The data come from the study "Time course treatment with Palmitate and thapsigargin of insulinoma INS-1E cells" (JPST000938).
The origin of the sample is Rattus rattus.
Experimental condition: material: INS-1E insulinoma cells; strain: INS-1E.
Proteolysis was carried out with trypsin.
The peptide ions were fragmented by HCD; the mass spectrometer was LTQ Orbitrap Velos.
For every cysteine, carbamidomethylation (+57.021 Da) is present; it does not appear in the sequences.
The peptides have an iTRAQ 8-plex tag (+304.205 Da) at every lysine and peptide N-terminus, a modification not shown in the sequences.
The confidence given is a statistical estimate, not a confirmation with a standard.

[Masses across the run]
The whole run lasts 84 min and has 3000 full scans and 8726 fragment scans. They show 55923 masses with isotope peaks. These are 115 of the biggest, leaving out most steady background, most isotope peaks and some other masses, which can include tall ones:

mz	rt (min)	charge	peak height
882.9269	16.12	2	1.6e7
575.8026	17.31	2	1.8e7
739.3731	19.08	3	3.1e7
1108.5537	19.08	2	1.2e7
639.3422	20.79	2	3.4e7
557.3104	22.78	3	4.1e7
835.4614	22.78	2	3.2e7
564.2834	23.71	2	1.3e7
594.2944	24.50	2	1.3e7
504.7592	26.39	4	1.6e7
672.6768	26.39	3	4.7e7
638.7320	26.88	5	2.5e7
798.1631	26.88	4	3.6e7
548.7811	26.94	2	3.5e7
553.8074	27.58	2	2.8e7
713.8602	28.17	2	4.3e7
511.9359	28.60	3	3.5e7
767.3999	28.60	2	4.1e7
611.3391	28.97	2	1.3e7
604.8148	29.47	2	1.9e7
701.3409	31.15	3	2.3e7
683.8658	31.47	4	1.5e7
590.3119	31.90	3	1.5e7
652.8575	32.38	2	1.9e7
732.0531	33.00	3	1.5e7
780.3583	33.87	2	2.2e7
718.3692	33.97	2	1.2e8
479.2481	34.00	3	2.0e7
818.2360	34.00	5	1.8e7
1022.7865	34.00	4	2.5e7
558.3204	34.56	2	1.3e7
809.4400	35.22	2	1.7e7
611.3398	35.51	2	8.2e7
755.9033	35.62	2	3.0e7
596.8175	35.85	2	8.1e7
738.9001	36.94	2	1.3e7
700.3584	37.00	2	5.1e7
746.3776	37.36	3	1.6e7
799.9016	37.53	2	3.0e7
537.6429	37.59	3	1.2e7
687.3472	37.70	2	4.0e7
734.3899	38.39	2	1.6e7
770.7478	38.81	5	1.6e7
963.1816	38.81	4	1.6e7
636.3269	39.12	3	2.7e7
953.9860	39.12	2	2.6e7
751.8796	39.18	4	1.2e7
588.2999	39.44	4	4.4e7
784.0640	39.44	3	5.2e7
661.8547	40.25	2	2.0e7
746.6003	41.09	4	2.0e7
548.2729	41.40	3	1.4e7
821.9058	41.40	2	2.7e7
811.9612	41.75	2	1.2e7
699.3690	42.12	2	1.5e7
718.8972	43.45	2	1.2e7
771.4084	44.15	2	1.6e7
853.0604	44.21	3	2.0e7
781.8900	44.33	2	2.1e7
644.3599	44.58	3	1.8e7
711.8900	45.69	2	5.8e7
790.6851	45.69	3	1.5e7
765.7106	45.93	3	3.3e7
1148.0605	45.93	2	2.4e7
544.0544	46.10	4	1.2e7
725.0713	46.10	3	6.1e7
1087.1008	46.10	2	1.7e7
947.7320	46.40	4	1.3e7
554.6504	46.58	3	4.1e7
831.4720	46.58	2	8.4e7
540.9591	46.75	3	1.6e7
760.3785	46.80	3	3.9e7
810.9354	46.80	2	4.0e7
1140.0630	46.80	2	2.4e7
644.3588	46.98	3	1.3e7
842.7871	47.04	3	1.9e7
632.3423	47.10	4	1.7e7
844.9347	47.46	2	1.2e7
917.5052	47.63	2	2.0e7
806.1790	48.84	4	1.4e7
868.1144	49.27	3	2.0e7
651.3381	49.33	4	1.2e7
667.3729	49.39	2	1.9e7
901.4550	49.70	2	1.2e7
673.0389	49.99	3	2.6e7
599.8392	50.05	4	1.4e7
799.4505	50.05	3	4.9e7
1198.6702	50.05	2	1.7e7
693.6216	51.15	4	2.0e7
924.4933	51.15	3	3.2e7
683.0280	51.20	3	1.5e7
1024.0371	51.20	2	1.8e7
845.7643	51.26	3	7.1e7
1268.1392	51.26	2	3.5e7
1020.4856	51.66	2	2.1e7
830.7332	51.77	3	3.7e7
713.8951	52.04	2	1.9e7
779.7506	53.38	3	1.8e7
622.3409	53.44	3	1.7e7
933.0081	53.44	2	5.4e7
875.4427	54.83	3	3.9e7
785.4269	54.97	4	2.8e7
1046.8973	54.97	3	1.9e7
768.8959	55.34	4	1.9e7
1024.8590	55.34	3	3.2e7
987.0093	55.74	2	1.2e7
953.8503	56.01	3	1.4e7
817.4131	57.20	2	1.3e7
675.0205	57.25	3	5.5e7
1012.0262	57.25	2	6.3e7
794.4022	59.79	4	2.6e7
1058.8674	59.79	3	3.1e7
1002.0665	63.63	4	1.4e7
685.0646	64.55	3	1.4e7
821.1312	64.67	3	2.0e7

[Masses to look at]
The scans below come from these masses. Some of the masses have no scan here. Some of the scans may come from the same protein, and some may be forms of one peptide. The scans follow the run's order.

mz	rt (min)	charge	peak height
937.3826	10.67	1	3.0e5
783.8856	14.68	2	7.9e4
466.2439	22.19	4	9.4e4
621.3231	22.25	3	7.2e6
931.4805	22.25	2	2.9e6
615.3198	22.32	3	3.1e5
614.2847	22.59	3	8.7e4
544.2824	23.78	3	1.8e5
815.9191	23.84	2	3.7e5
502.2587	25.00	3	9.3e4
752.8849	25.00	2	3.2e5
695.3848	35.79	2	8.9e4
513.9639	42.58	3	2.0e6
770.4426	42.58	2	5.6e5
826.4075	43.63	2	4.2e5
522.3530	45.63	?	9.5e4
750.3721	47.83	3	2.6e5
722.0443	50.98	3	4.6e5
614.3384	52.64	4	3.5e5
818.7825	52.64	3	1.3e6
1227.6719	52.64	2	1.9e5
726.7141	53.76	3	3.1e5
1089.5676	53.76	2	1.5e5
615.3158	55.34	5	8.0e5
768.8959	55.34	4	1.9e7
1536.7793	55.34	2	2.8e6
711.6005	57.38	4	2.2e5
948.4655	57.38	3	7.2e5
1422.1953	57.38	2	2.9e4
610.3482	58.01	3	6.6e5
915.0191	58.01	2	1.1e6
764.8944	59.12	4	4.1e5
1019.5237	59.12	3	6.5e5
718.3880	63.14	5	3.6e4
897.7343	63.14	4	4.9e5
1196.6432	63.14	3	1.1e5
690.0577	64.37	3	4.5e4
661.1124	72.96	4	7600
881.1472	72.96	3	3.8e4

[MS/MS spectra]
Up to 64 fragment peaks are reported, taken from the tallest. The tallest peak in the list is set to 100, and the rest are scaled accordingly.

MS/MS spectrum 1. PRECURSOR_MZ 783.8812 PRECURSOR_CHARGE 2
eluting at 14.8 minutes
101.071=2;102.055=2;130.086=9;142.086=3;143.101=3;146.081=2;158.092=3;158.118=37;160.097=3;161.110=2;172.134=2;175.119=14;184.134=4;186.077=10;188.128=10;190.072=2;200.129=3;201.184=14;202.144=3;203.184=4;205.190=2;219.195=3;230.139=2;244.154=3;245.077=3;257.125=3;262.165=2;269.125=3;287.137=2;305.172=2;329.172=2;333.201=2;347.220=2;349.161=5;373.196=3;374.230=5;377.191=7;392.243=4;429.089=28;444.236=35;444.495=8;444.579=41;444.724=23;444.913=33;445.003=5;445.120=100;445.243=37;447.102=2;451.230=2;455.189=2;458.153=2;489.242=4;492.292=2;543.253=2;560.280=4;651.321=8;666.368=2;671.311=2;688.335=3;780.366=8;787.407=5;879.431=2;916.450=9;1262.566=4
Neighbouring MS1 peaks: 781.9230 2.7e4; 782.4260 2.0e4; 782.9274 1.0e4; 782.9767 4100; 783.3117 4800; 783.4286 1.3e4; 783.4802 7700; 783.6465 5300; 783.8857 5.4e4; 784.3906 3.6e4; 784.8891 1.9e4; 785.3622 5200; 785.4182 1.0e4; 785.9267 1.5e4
Ions assigned: 175.12 y1; 489.24 y4; 560.28 y5; 688.34 y6; 787.41 y7; 916.45 y8; 392.24 b1; 651.32 b4; 780.37 b5; 879.43 b6; 158.09 y1-NH3; 287.14 y2-NH3; 543.25 y5-NH3; 671.31 y6-NH3; 101.07 imm Q; 102.06 imm E
Best match: SGSDEVQAGQER
Probability: 0.90

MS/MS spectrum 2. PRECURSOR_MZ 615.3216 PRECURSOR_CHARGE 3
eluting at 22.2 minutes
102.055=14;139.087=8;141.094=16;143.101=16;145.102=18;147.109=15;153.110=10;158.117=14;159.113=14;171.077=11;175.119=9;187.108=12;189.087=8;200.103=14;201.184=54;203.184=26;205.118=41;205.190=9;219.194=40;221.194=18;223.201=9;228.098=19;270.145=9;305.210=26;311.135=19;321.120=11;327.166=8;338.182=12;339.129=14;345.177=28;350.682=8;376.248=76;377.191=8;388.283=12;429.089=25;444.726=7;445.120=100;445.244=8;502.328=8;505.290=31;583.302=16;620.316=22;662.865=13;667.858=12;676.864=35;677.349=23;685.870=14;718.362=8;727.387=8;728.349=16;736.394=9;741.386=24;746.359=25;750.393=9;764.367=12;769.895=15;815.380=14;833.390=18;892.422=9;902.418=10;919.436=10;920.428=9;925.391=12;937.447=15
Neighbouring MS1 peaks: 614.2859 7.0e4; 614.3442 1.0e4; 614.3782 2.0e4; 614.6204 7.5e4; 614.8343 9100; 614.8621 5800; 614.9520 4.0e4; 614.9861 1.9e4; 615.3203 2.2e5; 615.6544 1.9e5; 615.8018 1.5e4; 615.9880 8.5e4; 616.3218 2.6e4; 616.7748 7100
Ions assigned: -
Best match: no peptide assigned

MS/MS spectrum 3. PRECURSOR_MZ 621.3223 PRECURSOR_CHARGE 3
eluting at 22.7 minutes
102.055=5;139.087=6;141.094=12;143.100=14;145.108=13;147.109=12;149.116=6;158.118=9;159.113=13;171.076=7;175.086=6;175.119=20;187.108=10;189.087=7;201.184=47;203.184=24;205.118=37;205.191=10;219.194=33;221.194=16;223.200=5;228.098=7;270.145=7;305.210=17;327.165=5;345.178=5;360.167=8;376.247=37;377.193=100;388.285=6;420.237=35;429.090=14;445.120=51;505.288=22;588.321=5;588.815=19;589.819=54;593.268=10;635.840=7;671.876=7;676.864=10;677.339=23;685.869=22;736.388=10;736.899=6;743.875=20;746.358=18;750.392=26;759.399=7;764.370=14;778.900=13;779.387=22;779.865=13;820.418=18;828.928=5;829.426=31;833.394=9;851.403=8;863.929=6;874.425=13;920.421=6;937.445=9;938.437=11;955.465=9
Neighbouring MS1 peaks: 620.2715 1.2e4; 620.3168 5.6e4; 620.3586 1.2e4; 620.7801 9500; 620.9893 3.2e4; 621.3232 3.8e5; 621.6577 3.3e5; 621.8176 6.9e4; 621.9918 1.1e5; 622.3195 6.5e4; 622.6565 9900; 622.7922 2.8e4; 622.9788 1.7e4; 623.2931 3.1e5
Ions assigned: 205.12 y2; 376.25 b1; 505.29 b2; 677.34 b4; 764.37 b5; 851.40 b6; 938.44 b7; 685.87 b8²⁺; 750.39 b9²⁺; 778.90 b10²⁺; 829.43 b11²⁺; 187.11 y2-H2O; 345.18 y4-H2O; 746.36 b5-H2O; 833.39 b6-H2O; 920.42 b7-H2O; 676.86 b8-H2O²⁺; 820.42 b11-H2O²⁺; 863.93 b12-H2O²⁺; 102.06 imm E; 305.21 tag ion
Best match: AEDGSSSKEGTSV
Probability: 0.99

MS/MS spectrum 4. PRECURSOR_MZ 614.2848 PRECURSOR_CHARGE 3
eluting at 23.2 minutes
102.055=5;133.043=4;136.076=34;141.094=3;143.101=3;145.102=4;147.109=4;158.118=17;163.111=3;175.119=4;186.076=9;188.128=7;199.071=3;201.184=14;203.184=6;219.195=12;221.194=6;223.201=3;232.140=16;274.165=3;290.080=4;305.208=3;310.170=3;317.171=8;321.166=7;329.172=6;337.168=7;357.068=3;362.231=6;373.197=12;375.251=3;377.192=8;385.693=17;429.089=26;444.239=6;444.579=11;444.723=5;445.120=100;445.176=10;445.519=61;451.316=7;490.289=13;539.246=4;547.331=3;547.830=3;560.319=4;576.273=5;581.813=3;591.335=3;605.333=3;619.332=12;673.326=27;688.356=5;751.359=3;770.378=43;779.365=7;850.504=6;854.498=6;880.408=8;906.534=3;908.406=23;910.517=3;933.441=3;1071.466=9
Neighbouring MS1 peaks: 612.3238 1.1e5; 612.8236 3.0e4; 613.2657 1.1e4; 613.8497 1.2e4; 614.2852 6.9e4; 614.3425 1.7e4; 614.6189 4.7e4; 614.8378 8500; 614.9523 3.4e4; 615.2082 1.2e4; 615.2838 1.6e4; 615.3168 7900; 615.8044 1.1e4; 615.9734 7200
Ions assigned: 175.12 y1; 232.14 y2; 576.27 y5; 673.33 y6; 337.17 y6²⁺; 770.38 y7; 385.69 y7²⁺; 933.44 y8; 362.23 b1; 490.29 b2; 619.33 b3; 779.37 b4; 908.41 b5; 1071.47 b6; 591.34 a3; 880.41 a5; 539.25 internal-PPTQD; 102.06 imm E; 133.04 imm C(cam); 136.08 imm Y; 305.21 tag ion
Best match: GQECEYPPTQDGR
Probability: 0.99

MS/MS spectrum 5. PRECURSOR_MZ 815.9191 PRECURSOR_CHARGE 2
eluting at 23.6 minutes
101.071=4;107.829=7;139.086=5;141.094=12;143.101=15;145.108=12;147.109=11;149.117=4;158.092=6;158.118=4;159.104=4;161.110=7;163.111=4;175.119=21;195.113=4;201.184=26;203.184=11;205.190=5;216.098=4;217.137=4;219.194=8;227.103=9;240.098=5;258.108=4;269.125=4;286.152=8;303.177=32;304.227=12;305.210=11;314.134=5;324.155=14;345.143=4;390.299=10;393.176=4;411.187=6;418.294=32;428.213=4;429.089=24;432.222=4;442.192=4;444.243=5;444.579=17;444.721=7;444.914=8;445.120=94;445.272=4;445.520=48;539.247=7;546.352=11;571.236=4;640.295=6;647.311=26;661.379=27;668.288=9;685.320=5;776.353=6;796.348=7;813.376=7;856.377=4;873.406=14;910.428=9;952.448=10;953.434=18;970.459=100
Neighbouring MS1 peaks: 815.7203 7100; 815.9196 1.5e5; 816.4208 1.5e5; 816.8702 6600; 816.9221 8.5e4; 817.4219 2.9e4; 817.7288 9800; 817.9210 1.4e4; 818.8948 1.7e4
Ions assigned: 175.12 y1; 303.18 y2; 432.22 y3; 647.31 y5; 324.16 y5²⁺; 776.35 y6; 873.41 y7; 970.46 y8; 418.29 b1; 546.35 b2; 661.38 b3; 158.09 y1-NH3; 286.15 y2-NH3; 856.38 y7-NH3; 952.45 y8-H2O; 953.43 y8-NH3; 390.30 a1; 195.11 internal-PP; 216.10 internal-SQ; 227.10 internal-PE; 240.10 internal-QE-H2O; 258.11 internal-QE; 314.13 internal-PES; 345.14 internal-ESQ; 411.19 internal-PPES; 442.19 internal-PESQ; 539.25 internal-PPESQ; 571.24 internal-PESQE; 668.29 internal-PPESQE; 101.07 imm Q; 305.21 tag ion
Best match: IQDPPESQEQR
Probability: 0.99

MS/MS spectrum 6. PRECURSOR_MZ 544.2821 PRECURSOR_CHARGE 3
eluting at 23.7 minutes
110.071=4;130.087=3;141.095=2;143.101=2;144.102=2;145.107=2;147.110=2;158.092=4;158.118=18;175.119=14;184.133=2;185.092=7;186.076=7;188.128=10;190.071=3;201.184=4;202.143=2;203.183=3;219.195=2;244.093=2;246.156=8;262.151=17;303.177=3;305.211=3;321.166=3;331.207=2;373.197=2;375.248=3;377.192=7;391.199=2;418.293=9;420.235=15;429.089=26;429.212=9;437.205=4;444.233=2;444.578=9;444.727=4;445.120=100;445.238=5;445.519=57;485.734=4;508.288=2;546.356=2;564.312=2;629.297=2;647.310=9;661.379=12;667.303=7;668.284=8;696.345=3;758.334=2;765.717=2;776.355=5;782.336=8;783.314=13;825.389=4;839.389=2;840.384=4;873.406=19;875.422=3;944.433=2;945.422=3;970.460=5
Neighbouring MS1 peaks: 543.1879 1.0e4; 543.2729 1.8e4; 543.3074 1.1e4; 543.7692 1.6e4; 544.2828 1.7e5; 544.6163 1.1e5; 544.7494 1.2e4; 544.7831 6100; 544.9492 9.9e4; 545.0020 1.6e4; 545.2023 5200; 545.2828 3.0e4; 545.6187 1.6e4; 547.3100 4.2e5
Same neutral mass as scan 5, in a different charge state and at about the same time. Shared peaks include scan 5's b2, b3, y1, y2, y5, y6, y7 and y8.
Ions assigned: 175.12 y1; 303.18 y2; 647.31 y5; 776.36 y6; 873.41 y7; 437.21 y7²⁺; 970.46 y8; 485.73 y8²⁺; 418.29 b1; 546.36 b2; 661.38 b3; 158.09 y1-NH3; 629.30 y5-H2O; 758.33 y6-H2O; 305.21 tag ion
Best match: IQDPPESQEQR
Probability: 0.99

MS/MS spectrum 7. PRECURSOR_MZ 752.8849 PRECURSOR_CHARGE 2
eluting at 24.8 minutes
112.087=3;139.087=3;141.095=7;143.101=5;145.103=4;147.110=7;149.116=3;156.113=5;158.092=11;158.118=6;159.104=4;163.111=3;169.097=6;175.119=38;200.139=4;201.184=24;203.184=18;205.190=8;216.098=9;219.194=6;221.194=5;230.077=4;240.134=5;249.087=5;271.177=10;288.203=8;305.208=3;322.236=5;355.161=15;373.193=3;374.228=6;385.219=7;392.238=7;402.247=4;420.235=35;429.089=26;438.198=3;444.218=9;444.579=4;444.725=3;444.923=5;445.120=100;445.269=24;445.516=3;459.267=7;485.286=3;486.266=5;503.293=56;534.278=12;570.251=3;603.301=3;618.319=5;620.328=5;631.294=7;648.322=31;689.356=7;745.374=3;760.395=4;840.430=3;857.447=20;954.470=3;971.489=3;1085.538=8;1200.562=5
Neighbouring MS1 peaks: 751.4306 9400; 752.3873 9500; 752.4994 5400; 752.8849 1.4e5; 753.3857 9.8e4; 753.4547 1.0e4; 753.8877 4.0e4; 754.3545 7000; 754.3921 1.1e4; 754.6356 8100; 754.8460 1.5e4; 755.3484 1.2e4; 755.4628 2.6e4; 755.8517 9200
Ions assigned: 175.12 y1; 288.20 y2; 402.25 y3; 503.29 y4; 618.32 y5; 689.36 y6; 760.40 y7; 857.45 y8; 971.49 y9; 1085.54 y10; 420.24 b1; 534.28 b2; 648.32 b3; 745.37 b4; 158.09 y1-NH3; 271.18 y2-NH3; 385.22 y3-NH3; 485.29 y4-H2O; 840.43 y8-NH3; 954.47 y9-NH3; 631.29 b3-NH3; 620.33 a3; 169.10 internal-PA; 216.10 internal-TN; 240.13 internal-PAA; 355.16 internal-PAAD; 570.25 internal-PAADTN; 112.09 imm R-NH3; 305.21 tag ion
Best match: DNNPAADTNLR
Probability: 0.99

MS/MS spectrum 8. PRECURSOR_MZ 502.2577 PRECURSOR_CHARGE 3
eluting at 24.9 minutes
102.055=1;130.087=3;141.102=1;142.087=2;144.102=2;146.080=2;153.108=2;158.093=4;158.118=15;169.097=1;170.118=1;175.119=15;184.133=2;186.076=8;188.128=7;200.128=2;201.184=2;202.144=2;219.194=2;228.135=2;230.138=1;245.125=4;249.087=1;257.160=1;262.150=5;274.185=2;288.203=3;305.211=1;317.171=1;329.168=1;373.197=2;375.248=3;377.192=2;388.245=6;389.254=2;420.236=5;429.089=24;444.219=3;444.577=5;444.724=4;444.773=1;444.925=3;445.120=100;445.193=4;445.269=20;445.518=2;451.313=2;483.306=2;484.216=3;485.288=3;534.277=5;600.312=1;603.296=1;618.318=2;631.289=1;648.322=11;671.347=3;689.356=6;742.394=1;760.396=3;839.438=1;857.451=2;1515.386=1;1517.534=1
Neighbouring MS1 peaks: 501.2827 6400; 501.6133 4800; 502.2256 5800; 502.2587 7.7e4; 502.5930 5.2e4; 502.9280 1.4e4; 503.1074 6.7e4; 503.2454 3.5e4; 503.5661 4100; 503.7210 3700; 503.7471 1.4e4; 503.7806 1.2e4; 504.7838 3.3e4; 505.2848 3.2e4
The same neutral mass as scan 7, at another charge and at about the same time. Shared peaks include that scan's b2, b3, y1, y2, y5, y6, y7 and y8.
Ions assigned: 175.12 y1; 288.20 y2; 618.32 y5; 689.36 y6; 760.40 y7; 857.45 y8; 420.24 b1; 534.28 b2; 648.32 b3; 158.09 y1-NH3; 485.29 y4-H2O; 600.31 y5-H2O; 671.35 y6-H2O; 742.39 y7-H2O; 839.44 y8-H2O; 631.29 b3-NH3; 305.21 tag ion
Best match: DNNPAADTNLR
Probability: 0.99

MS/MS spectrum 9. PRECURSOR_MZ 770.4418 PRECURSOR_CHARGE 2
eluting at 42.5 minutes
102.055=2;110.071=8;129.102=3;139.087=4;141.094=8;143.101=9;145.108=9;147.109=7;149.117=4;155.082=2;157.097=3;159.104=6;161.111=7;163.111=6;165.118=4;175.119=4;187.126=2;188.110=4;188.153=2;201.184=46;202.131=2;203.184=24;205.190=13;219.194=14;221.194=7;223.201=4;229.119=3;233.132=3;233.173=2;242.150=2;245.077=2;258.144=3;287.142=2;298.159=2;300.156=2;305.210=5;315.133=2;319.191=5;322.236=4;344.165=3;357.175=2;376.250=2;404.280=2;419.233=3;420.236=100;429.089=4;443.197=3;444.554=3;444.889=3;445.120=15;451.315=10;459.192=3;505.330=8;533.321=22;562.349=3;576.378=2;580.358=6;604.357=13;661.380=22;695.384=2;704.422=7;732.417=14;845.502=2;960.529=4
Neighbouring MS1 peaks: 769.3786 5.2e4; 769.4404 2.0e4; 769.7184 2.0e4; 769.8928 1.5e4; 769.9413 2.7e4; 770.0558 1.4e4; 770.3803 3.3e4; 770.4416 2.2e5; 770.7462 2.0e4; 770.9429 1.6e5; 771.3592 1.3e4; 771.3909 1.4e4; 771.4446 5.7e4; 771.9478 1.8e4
Ions assigned: 451.32 y1; 580.36 y2; 695.38 y3; 420.24 b1; 533.32 b2; 604.36 b3; 661.38 b4; 732.42 b5; 845.50 b6; 960.53 b7; 562.35 y2-H2O; 505.33 a2; 704.42 a5; 229.12 internal-LD; 242.15 internal-LAG; 245.08 internal-DE; 300.16 internal-ALD; 357.18 internal-GALD; 102.06 imm E; 305.21 tag ion
Best match: DLAGALDEK
Probability: 0.99

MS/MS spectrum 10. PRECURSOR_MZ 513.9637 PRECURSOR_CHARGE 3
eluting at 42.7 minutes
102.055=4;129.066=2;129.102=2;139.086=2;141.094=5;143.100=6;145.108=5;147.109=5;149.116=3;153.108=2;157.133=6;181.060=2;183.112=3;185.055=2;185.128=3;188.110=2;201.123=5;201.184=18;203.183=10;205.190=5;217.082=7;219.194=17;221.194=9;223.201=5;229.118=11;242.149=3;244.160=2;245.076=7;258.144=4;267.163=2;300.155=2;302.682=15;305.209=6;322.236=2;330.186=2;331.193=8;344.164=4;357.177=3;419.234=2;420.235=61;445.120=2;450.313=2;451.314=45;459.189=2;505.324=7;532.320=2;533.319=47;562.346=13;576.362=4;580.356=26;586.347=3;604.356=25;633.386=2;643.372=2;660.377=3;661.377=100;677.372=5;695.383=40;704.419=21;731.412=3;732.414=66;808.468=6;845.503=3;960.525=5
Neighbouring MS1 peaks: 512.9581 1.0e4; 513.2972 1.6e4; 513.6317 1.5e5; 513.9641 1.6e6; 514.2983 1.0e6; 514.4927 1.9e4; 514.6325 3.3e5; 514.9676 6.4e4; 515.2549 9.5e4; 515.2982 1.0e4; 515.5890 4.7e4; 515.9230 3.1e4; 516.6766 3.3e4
Same neutral mass as scan 9, in a different charge state and at about the same time. Recurring here: scan 9's b3, b4, b5, b6, b7, y1, y2 and y3.
Ions assigned: 451.31 y1; 580.36 y2; 695.38 y3; 808.47 y4; 420.24 b1; 533.32 b2; 604.36 b3; 661.38 b4; 732.41 b5; 845.50 b6; 960.53 b7; 562.35 y2-H2O; 677.37 y3-H2O; 586.35 b3-H2O; 643.37 b4-H2O; 505.32 a2; 576.36 a3; 633.39 a4; 704.42 a5; 129.07 internal-AG; 157.13 internal-LA-CO; 185.13 internal-LA; 201.12 internal-LD-CO; 217.08 internal-DE-CO; 229.12 internal-LD; 242.15 internal-LAG; 245.08 internal-DE; 300.16 internal-ALD; 357.18 internal-GALD; 102.06 imm E; 305.21 tag ion
Best match: DLAGALDEK
Probability: 0.99

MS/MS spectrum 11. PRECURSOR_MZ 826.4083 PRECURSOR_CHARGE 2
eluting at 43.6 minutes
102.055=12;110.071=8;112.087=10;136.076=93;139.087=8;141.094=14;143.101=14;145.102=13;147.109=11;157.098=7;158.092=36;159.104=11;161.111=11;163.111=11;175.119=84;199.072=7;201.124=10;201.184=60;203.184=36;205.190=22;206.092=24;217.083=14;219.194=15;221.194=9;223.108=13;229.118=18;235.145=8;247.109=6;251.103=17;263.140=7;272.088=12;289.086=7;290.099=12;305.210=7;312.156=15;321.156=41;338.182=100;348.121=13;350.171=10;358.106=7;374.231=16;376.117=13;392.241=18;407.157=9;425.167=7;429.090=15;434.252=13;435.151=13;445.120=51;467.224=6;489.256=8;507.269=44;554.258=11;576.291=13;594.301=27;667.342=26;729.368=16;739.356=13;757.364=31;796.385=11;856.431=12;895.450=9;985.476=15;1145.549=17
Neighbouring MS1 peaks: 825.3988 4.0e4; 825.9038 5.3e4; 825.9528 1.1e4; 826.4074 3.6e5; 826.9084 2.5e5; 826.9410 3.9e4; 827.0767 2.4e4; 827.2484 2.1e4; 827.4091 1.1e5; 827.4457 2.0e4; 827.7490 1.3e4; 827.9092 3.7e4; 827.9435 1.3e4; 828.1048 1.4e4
Ions assigned: 175.12 y1; 338.18 y2; 467.22 y3; 554.26 y4; 667.34 y5; 796.39 y6; 895.45 y7; 1145.55 y9; 392.24 b1; 507.27 b2; 594.30 b3; 757.36 b4; 856.43 b5; 985.48 b6; 158.09 y1-NH3; 321.16 y2-NH3; 489.26 b2-H2O; 576.29 b3-H2O; 739.36 b4-H2O; 729.37 a4; 199.07 internal-SE-H2O; 201.12 internal-LS; 217.08 internal-SE; 223.11 internal-SY-CO; 229.12 internal-VE; 235.15 internal-YV-CO; 251.10 internal-SY; 263.14 internal-YV; 350.17 internal-SYV; 102.06 imm E; 112.09 imm R-NH3; 136.08 imm Y; 305.21 tag ion
Best match: SDSYVELSEYR
Probability: 0.99

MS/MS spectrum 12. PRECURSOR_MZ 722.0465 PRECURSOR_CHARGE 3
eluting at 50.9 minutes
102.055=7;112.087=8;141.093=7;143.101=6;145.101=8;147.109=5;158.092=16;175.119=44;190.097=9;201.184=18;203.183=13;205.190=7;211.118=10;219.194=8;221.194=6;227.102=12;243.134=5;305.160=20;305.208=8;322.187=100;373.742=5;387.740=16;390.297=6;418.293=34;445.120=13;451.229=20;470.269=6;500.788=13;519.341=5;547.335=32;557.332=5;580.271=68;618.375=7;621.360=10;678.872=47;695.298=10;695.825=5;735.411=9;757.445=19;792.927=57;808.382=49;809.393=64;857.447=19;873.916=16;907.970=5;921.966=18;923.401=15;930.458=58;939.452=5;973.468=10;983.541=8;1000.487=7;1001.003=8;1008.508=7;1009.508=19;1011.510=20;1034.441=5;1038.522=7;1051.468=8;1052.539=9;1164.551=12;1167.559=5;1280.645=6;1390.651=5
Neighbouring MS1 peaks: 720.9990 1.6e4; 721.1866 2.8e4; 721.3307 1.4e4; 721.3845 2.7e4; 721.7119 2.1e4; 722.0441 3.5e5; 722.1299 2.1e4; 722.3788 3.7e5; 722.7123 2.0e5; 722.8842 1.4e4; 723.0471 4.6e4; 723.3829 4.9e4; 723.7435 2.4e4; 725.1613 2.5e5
Ions assigned: 175.12 y1; 322.19 y2; 451.23 y3; 580.27 y4; 695.30 y5; 808.38 y6; 923.40 y7; 1051.47 y8; 1164.55 y9; 1390.65 y11; 695.83 y11²⁺; 809.39 y13²⁺; 873.92 y14²⁺; 418.29 b1; 547.34 b2; 618.38 b3; 387.74 b4²⁺; 500.79 b6²⁺; 557.33 b7²⁺; 621.36 b8²⁺; 678.87 b9²⁺; 735.41 b10²⁺; 792.93 b11²⁺; 857.45 b12²⁺; 921.97 b13²⁺; 158.09 y1-NH3; 305.16 y2-NH3; 1034.44 y8-NH3; 757.45 b4-NH3; 983.54 b6-NH3; 390.30 a1; 519.34 a2; 227.10 internal-PE; 243.13 internal-EL; 102.06 imm E; 112.09 imm R-NH3; 305.21 tag ion
Best match: LEARPELQDLDEEFR
Probability: 0.99

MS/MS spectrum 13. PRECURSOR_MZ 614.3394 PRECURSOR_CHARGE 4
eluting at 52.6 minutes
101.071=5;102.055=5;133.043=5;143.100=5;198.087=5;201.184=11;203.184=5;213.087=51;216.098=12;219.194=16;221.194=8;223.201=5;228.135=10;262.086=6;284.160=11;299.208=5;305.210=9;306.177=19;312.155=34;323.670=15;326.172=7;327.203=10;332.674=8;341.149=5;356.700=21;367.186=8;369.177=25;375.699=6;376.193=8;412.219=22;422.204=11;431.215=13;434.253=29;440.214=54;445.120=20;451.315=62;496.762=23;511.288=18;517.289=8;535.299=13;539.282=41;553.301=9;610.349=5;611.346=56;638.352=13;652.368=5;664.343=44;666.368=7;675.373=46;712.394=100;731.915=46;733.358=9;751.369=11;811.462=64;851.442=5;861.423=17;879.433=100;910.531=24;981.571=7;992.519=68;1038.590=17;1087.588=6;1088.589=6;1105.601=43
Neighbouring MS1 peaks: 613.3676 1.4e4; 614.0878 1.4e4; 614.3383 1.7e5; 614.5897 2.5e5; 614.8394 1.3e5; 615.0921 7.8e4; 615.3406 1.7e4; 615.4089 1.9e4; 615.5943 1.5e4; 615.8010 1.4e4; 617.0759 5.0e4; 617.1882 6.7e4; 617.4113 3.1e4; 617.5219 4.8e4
Ions assigned: 451.32 y1; 611.35 y2; 306.18 y2²⁺; 712.39 y3; 356.70 y3²⁺; 811.46 y4; 910.53 y5; 981.57 y6; 1038.59 y7; 675.37 y10²⁺; 731.92 y11²⁺; 434.25 b1; 535.30 b2; 664.34 b3; 751.37 b4; 879.43 b5; 992.52 b6; 1105.60 b7; 511.29 y7-NH3²⁺; 666.37 y10-H2O²⁺; 517.29 b2-H2O; 733.36 b4-H2O; 861.42 b5-H2O; 1087.59 b7-H2O; 851.44 a5; 198.09 internal-SQ-H2O; 213.09 internal-PD; 216.10 internal-SQ; 228.14 internal-VGA; 262.09 internal-TC; 312.16 internal-PDV; 326.17 internal-LPD; 327.20 internal-VGAV; 369.18 internal-PDVG; 440.21 internal-PDVGA; 539.28 internal-PDVGAV; 101.07 imm Q; 102.06 imm E; 133.04 imm C(cam); 305.21 tag ion; 1088.59 b7-H2O 13C
Best match: ETESQLLPDVGAVVTCK
Probability: 0.99

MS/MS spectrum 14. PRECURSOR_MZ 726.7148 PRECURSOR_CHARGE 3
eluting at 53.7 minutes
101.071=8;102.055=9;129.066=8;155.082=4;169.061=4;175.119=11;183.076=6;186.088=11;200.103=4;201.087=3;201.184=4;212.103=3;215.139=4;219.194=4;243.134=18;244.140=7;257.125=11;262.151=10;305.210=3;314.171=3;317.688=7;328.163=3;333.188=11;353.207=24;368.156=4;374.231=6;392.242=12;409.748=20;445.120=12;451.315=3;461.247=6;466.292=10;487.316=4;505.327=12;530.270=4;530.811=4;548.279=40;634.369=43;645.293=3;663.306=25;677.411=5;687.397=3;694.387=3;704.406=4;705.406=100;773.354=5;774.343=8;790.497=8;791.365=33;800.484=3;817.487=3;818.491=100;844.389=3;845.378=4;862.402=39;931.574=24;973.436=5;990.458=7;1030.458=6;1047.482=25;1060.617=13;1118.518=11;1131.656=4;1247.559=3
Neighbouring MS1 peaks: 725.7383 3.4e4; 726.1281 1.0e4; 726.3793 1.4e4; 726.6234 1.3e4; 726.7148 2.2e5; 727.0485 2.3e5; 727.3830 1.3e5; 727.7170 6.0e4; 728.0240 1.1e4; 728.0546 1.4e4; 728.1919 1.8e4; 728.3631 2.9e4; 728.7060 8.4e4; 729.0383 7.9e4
Ions assigned: 175.12 y1; 262.15 y2; 333.19 y3; 461.25 y4; 548.28 y5; 663.31 y6; 791.37 y7; 862.40 y8; 990.46 y9; 1047.48 y10; 1118.52 y11; 1247.56 y12; 392.24 b1; 505.33 b2; 634.37 b3; 705.41 b4; 818.49 b5; 931.57 b6; 1060.62 b7; 1131.66 b8; 244.14 y2-H2O; 530.27 y5-H2O; 645.29 y6-H2O; 773.35 y7-H2O; 774.34 y7-NH3; 844.39 y8-H2O; 845.38 y8-NH3; 973.44 y9-NH3; 1030.46 y10-NH3; 487.32 b2-H2O; 687.40 b4-H2O; 800.48 b5-H2O; 677.41 a4; 790.50 a5; 129.07 internal-AG; 183.08 internal-EA-H2O; 186.09 internal-GQ; 200.10 internal-QA; 201.09 internal-EA; 215.14 internal-IE-CO; 243.13 internal-IE; 257.13 internal-AGQ; 314.17 internal-IEA; 328.16 internal-QAQ; 101.07 imm Q; 102.06 imm E; 305.21 tag ion
Best match: SIEALLEAGQAQDSQASR
Probability: 0.99

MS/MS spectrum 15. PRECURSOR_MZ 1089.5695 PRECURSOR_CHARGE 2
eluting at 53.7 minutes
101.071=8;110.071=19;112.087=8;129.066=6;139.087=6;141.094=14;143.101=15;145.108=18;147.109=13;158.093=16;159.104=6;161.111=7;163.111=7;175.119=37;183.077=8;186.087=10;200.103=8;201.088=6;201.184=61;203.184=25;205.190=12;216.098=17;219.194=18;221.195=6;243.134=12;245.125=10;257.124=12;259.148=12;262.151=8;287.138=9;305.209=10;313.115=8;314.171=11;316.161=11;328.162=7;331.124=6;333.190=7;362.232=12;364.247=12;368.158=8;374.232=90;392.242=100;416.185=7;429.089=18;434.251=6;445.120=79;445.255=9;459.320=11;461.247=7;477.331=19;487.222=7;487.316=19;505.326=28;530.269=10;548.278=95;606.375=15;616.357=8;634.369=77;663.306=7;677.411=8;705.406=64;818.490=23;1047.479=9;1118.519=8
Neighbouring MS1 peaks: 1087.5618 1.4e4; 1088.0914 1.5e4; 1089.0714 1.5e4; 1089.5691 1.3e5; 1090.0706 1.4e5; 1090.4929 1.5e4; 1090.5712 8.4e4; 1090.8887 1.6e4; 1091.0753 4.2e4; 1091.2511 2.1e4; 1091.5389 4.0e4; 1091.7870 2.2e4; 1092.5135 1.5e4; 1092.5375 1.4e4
The same neutral mass as scan 14, in a different charge state and at about the same time. Shared peaks include that scan's y1, y2, y3, y4, y5, y6, y10 and y11.
Ions assigned: 175.12 y1; 262.15 y2; 333.19 y3; 461.25 y4; 548.28 y5; 663.31 y6; 1047.48 y10; 1118.52 y11; 392.24 b1; 505.33 b2; 634.37 b3; 705.41 b4; 818.49 b5; 158.09 y1-NH3; 245.13 y2-NH3; 316.16 y3-NH3; 530.27 y5-H2O; 487.22 y9-NH3²⁺; 487.32 b2-H2O; 616.36 b3-H2O; 364.25 a1; 477.33 a2; 606.38 a3; 677.41 a4; 129.07 internal-AG; 183.08 internal-EA-H2O; 186.09 internal-GQ; 200.10 internal-QA; 201.09 internal-EA; 216.10 internal-SQ; 243.13 internal-IE; 257.12 internal-AGQ; 287.14 internal-SQA; 313.12 internal-QDS-H2O; 314.17 internal-IEA; 328.16 internal-QAQ; 331.12 internal-QDS; 101.07 imm Q; 112.09 imm R-NH3; 305.21 tag ion
Best match: SIEALLEAGQAQDSQASR
Probability: 0.99

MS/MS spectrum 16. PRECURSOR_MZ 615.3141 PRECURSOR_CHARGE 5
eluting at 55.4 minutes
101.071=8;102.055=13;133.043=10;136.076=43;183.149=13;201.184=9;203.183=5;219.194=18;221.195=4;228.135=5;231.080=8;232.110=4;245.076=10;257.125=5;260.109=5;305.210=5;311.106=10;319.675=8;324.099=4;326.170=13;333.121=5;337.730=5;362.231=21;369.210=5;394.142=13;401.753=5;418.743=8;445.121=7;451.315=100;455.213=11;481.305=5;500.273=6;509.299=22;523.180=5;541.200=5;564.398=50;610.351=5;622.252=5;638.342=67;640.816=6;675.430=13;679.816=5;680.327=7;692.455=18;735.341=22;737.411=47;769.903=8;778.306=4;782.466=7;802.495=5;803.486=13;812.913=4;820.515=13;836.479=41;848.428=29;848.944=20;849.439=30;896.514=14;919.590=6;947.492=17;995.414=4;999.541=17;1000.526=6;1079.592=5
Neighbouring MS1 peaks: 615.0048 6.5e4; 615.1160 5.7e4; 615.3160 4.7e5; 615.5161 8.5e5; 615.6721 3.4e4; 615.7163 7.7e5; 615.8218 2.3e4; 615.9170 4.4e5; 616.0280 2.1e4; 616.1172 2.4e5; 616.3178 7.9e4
Ions assigned: 451.32 y1; 564.40 y2; 692.46 y3; 820.52 y4; 919.59 y5; 848.94 y11²⁺; 362.23 b1; 509.30 b2; 638.34 b3; 737.41 b4; 836.48 b5; 999.54 b6; 675.43 y3-NH3; 802.50 y4-H2O; 803.49 y4-NH3; 481.31 a2; 610.35 a3; 228.14 internal-VQ; 232.11 internal-CV-CO; 245.08 internal-DE; 257.13 internal-QQ; 260.11 internal-CV; 311.11 internal-YM(+15.99); 324.10 internal-YC; 326.17 internal-PID; 455.21 internal-EPID; 541.20 internal-YM(+15.99)TE; 778.31 internal-PIDEYC; 101.07 imm Q; 102.06 imm E; 133.04 imm C(cam); 136.08 imm Y; 305.21 tag ion; 849.44 y11²⁺ 13C
Best match: GFEVVYM(+15.99)TEPIDEYCVQQLK
Probability: 0.99

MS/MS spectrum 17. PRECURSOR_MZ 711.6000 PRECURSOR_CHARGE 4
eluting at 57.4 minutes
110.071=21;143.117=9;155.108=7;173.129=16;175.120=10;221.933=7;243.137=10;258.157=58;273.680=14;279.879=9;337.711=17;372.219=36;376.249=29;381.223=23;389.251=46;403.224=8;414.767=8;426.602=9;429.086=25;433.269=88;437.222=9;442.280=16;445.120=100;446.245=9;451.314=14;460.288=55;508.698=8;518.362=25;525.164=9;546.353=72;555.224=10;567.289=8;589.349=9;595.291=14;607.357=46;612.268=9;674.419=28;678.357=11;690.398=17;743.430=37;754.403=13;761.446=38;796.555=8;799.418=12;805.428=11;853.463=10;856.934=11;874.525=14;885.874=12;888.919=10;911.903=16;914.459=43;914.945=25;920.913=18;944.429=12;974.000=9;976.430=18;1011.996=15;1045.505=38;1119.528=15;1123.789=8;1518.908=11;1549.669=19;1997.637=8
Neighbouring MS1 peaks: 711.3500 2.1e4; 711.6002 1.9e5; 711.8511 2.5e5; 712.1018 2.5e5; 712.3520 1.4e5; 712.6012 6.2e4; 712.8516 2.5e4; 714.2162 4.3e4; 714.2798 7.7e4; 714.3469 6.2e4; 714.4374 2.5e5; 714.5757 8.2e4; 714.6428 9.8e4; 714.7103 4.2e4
Ions assigned: 175.12 y1; 389.25 y3; 460.29 y4; 607.36 y5; 754.40 y6; 920.91 y16²⁺; 376.25 b1; 433.27 b2; 546.35 b3; 674.42 b4; 761.45 b5; 874.53 b6; 678.36 b11²⁺; 799.42 b13²⁺; 856.93 b14²⁺; 914.46 b15²⁺; 1045.51 b17²⁺; 258.16 y2-H2O; 372.22 y3-NH3; 442.28 y4-H2O; 589.35 y5-H2O; 690.40 y6-CH4SO; 805.43 y7-CH4SO; 888.92 y16-CH4SO²⁺; 911.90 y16-H2O²⁺; 976.43 y17-H2O²⁺; 743.43 b5-H2O; 518.36 a3; 243.14 internal-LE; 437.22 internal-GHLE; 525.16 internal-DFDM(+15.99); 110.07 imm H; 914.95 b15²⁺ 13C
Best match: AGLQSLEASGHLEDDFDM(+15.99)FALTR
Probability: 0.99

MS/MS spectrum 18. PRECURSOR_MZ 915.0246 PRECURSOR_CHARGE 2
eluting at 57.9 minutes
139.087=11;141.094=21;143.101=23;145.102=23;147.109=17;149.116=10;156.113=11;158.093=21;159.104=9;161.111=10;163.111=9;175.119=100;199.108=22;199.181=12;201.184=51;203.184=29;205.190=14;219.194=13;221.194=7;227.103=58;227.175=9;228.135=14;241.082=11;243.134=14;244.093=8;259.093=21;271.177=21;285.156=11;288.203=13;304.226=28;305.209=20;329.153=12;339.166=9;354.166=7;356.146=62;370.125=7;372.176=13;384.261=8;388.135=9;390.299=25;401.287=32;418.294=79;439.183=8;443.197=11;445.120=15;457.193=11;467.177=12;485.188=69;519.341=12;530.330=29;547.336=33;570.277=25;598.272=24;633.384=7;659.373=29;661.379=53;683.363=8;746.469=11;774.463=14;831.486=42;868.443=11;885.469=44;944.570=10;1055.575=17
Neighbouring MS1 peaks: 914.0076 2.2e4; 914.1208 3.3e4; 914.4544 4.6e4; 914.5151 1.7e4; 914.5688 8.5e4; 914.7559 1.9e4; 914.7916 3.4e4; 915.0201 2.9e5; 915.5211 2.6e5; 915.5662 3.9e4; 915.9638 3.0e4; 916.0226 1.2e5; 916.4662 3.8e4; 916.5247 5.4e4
Ions assigned: 175.12 y1; 288.20 y2; 401.29 y3; 530.33 y4; 659.37 y5; 885.47 y7; 1055.58 y9; 418.29 b1; 547.34 b2; 661.38 b3; 774.46 b4; 831.49 b5; 944.57 b6; 158.09 y1-NH3; 271.18 y2-NH3; 384.26 y3-NH3; 868.44 y7-NH3; 390.30 a1; 519.34 a2; 633.38 a3; 746.47 a4; 199.11 internal-PE-CO; 199.18 internal-LL-CO; 227.10 internal-PE; 227.18 internal-LL; 228.14 internal-NL; 241.08 internal-EE-H2O; 243.13 internal-EL; 244.09 internal-EN; 259.09 internal-EE; 285.16 internal-NLG; 354.17 internal-EEL-H2O; 356.15 internal-PEE; 370.13 internal-EEE-H2O; 372.18 internal-EEL; 388.14 internal-EEE; 485.19 internal-PEEE; 598.27 internal-PEEEL; 305.21 tag ion
Best match: LENLGIPEEELLR
Probability: 0.90

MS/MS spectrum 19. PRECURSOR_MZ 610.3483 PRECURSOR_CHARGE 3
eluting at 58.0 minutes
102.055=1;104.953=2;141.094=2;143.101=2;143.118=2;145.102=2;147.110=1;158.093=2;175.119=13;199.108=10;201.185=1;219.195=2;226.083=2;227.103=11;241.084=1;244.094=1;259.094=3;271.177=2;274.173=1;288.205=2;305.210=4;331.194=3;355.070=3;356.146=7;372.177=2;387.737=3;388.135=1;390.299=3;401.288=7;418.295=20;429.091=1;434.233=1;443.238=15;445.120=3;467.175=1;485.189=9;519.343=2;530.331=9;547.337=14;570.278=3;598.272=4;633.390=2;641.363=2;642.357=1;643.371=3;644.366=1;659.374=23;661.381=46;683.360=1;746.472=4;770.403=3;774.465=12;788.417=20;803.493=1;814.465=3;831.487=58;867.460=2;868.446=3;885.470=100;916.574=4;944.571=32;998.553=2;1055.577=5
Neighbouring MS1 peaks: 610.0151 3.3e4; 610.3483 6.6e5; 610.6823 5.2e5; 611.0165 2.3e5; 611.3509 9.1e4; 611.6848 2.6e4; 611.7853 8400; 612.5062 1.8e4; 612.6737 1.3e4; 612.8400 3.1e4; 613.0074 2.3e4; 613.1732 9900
The same neutral mass as scan 18, in a different charge state and at about the same time. Shared peaks include scan 18's b6, y1, y2, y3, y4, y5, y7 and y9.
Ions assigned: 175.12 y1; 288.21 y2; 401.29 y3; 530.33 y4; 659.37 y5; 788.42 y6; 885.47 y7; 443.24 y7²⁺; 998.55 y8; 1055.58 y9; 418.30 b1; 547.34 b2; 661.38 b3; 774.47 b4; 831.49 b5; 944.57 b6; 158.09 y1-NH3; 271.18 y2-NH3; 641.36 y5-H2O; 770.40 y6-H2O; 867.46 y7-H2O; 868.45 y7-NH3; 434.23 y7-H2O²⁺; 643.37 b3-H2O; 814.47 b5-NH3; 390.30 a1; 519.34 a2; 633.39 a3; 746.47 a4; 803.49 a5; 916.57 a6; 199.11 internal-PE-CO; 226.08 internal-EN-H2O; 227.10 internal-PE; 241.08 internal-EE-H2O; 244.09 internal-EN; 259.09 internal-EE; 356.15 internal-PEE; 372.18 internal-EEL; 388.14 internal-EEE; 485.19 internal-PEEE; 598.27 internal-PEEEL; 102.06 imm E; 305.21 tag ion; 642.36 y5-H2O 13C; 644.37 b3-H2O 13C
Best match: LENLGIPEEELLR
Probability: 0.99

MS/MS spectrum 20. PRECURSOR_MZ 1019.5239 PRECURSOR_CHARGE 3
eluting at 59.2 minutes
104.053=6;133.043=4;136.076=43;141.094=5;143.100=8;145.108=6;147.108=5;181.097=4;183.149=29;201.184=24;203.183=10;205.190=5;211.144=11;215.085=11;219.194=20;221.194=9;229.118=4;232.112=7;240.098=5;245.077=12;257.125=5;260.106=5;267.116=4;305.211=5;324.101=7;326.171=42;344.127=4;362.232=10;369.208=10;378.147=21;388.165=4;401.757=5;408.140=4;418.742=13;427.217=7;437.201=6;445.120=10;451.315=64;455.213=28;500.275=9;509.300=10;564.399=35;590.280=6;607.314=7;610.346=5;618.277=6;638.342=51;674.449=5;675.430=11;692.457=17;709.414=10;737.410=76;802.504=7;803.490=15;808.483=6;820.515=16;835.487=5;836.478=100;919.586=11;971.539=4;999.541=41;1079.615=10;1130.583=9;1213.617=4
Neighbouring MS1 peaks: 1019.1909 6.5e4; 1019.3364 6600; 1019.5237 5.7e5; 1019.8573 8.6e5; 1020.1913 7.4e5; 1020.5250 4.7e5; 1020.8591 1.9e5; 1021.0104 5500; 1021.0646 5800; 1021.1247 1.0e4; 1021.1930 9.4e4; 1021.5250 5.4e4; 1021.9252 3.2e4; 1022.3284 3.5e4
Relative to scan 16, this peptide measures about 15.98 Da lighter. Recurring here: scan 16's b4, b5, b6, y1, y2, y3, y4 and y5.
Ions assigned: 451.32 y1; 564.40 y2; 692.46 y3; 820.52 y4; 919.59 y5; 1079.62 y6; 362.23 b1; 509.30 b2; 638.34 b3; 737.41 b4; 836.48 b5; 999.54 b6; 1130.58 b7; 674.45 y3-H2O; 675.43 y3-NH3; 802.50 y4-H2O; 803.49 y4-NH3; 1213.62 b8-H2O; 610.35 a3; 709.41 a4; 808.48 a5; 971.54 a6; 183.15 internal-PI-CO; 211.14 internal-PI; 229.12 internal-EV; 232.11 internal-CV-CO; 245.08 internal-DE; 257.13 internal-QQ; 260.11 internal-CV; 324.10 internal-YC; 326.17 internal-PID; 388.17 internal-CVQ; 408.14 internal-DEY; 455.21 internal-EPID; 618.28 internal-PIDEY; 104.05 imm M; 133.04 imm C(cam); 136.08 imm Y; 305.21 tag ion
Best match: GFEVVYMTEPIDEYCVQQLK
Probability: 0.99

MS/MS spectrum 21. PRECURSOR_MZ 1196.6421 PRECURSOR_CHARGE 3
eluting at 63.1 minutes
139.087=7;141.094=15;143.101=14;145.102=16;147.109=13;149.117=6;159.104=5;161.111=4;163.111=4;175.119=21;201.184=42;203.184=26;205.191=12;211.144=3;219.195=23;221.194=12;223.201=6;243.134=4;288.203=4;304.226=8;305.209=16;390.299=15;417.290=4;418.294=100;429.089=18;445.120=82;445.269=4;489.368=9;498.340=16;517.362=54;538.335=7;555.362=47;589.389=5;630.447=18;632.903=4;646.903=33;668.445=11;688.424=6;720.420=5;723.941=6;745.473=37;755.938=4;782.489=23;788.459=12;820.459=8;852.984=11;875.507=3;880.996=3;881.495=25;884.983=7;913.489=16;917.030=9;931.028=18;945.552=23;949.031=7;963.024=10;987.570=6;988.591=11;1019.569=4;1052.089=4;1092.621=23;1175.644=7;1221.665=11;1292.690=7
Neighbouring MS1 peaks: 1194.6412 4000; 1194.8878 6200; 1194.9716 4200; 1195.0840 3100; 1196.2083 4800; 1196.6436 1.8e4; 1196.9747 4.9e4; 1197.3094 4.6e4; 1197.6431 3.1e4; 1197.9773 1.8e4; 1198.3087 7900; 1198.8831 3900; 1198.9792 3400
Ions assigned: 175.12 y1; 288.20 y2; 498.34 y4; 555.36 y5; 668.45 y6; 782.49 y7; 945.55 y8; 1092.62 y9; 1221.67 y10; 1292.69 y11; 418.29 b1; 517.36 b2; 630.45 b3; 745.47 b4; 589.39 b5²⁺; 646.90 b6²⁺; 720.42 b7²⁺; 755.94 b8²⁺; 820.46 b9²⁺; 884.98 b10²⁺; 913.49 b11²⁺; 963.02 b12²⁺; 1019.57 b13²⁺; 538.34 y5-NH3; 390.30 a1; 489.37 a2; 211.14 internal-PL; 243.13 internal-LE; 305.21 tag ion
Best match: LVLDKDM(+15.99)AEEGVLEEAEFYNIGPLIR
Probability: 0.99

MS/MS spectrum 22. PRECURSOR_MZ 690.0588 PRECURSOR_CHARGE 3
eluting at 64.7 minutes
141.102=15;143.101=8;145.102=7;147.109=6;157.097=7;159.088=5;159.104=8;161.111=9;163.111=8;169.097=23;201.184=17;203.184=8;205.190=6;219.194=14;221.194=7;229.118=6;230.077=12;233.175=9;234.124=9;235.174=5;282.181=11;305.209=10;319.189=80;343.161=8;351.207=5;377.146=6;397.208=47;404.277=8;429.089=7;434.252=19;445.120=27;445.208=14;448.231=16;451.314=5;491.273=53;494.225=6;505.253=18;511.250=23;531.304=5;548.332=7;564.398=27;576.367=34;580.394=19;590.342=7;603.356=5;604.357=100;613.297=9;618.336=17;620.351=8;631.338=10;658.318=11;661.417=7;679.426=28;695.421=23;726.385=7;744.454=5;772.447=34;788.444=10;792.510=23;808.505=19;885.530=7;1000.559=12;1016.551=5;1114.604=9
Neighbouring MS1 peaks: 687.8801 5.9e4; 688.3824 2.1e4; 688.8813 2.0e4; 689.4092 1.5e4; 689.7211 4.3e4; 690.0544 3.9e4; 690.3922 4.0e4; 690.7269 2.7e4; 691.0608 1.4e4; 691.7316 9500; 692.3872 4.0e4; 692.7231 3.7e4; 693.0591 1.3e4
Ions assigned: -
Best match: unknown

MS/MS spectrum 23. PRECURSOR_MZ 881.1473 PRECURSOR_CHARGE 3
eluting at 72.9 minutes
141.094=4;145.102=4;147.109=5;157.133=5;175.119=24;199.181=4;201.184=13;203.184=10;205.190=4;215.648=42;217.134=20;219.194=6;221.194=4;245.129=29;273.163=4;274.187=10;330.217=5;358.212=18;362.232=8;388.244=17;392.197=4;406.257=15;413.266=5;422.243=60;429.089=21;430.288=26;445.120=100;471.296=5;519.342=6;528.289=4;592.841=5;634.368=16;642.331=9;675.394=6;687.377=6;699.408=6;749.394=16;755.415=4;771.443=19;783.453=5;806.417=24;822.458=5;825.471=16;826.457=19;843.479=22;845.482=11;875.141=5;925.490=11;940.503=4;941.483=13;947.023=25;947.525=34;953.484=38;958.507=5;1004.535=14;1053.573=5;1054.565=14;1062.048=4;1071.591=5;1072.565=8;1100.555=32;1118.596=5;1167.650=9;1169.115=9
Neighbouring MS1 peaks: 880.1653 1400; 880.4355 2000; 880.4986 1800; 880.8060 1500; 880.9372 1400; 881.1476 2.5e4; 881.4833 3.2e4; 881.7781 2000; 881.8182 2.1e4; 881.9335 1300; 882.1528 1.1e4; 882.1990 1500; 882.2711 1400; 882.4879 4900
Ions assigned: 175.12 y1; 274.19 y2; 430.29 y3; 215.65 y3²⁺; 273.16 y4²⁺; 843.48 y7; 422.24 y7²⁺; 958.51 y8; 1071.59 y9; 592.84 y10²⁺; 771.44 y13²⁺; 947.02 y16²⁺; 1004.54 y17²⁺; 1062.05 y18²⁺; 1118.60 y19²⁺; 406.26 b1; 519.34 b2; 634.37 b3; 749.39 b4; 806.42 b5; 953.48 b6; 1100.56 b7; 413.27 y3-NH3; 528.29 y4-NH3; 642.33 y5-NH3; 755.42 y6-NH3; 825.47 y7-H2O; 826.46 y7-NH3; 940.50 y8-H2O; 941.48 y8-NH3; 1053.57 y9-H2O; 1054.57 y9-NH3; 1167.65 y10-NH3; 925.49 a6; 1072.57 a7; 875.14 parent-H2O³⁺; 217.13 internal-FP-CO; 245.13 internal-FP; 358.21 internal-PFI; 392.20 internal-FFP; 471.30 internal-PFII; 699.41 internal-PFIILD; 947.53 y16²⁺ 13C
Best match: TLDDGFFPFIILDAINDRVR
Probability: 0.99

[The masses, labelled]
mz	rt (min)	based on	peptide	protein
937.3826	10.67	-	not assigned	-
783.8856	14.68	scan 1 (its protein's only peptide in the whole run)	SGSDEVQAGQER	C3 (rests on one peptide)
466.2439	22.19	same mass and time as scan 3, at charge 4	AEDGSSSKEGTSV	Rrbp1
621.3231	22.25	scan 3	AEDGSSSKEGTSV	Rrbp1
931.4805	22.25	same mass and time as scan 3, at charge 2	AEDGSSSKEGTSV	Rrbp1
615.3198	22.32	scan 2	not assigned	-
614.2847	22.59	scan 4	GQECEYPPTQDGR	Metap2
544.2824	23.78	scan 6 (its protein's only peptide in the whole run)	IQDPPESQEQR	Gem-associated protein 7 (A6J8P8) (rests on one peptide)
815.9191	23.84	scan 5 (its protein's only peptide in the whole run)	IQDPPESQEQR	Gem-associated protein 7 (A6J8P8) (rests on one peptide)
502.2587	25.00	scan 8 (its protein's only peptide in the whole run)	DNNPAADTNLR	Heatr5a (rests on one peptide)
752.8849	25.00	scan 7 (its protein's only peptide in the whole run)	DNNPAADTNLR	Heatr5a (rests on one peptide)
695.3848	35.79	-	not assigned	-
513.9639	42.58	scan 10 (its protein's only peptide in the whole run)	DLAGALDEK	Arl8a (rests on one peptide)
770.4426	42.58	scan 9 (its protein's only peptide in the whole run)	DLAGALDEK	Arl8a (rests on one peptide)
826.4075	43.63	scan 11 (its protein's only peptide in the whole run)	SDSYVELSEYR	Ncbp2 (rests on one peptide)
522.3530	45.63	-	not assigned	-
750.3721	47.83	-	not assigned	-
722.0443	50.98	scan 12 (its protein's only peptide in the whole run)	LEARPELQDLDEEFR	Washc5 (rests on one peptide)
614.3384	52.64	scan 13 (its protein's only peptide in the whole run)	ETESQLLPDVGAVVTCK	Exosc1 (rests on one peptide)
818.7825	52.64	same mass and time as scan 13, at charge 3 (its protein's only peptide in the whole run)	ETESQLLPDVGAVVTCK	Exosc1 (rests on one peptide)
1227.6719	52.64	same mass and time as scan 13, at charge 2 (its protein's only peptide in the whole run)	ETESQLLPDVGAVVTCK	Exosc1 (rests on one peptide)
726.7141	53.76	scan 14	SIEALLEAGQAQDSQASR	Rrbp1
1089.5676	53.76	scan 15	SIEALLEAGQAQDSQASR	Rrbp1
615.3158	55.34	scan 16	GFEVVYM(+15.99)TEPIDEYCVQQLK	Hsp90ab1
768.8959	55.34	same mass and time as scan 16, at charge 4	GFEVVYM(+15.99)TEPIDEYCVQQLK	Hsp90ab1
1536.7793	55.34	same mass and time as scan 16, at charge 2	GFEVVYM(+15.99)TEPIDEYCVQQLK	Hsp90ab1
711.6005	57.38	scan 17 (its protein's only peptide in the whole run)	AGLQSLEASGHLEDDFDM(+15.99)FALTR	Tom1 (rests on one peptide)
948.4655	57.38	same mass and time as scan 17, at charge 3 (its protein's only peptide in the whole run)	AGLQSLEASGHLEDDFDM(+15.99)FALTR	Tom1 (rests on one peptide)
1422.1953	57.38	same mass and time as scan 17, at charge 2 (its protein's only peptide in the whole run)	AGLQSLEASGHLEDDFDM(+15.99)FALTR	Tom1 (rests on one peptide)
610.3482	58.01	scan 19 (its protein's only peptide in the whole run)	LENLGIPEEELLR	Dr1 (rests on one peptide)
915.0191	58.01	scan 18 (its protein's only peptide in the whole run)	LENLGIPEEELLR	Dr1 (rests on one peptide)
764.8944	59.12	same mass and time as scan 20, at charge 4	GFEVVYMTEPIDEYCVQQLK	Hsp90ab1
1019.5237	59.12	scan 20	GFEVVYMTEPIDEYCVQQLK	Hsp90ab1
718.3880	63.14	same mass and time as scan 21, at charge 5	LVLDKDM(+15.99)AEEGVLEEAEFYNIGPLIR	Kctd17
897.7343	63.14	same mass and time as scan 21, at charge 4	LVLDKDM(+15.99)AEEGVLEEAEFYNIGPLIR	Kctd17
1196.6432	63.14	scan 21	LVLDKDM(+15.99)AEEGVLEEAEFYNIGPLIR	Kctd17
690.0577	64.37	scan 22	not assigned	-
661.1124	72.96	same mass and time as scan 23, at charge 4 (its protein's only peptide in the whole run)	TLDDGFFPFIILDAINDRVR	Ylpm1 (rests on one peptide)
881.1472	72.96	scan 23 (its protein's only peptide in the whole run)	TLDDGFFPFIILDAINDRVR	Ylpm1 (rests on one peptide)

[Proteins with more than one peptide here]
- Scans 3, 14 and 15: 2 peptides of Ribosome-binding protein 1 (Rrbp1, F1M853, Rattus norvegicus). These scans cover residues 1009-1026 and 1441-1453 of its 1453 residues.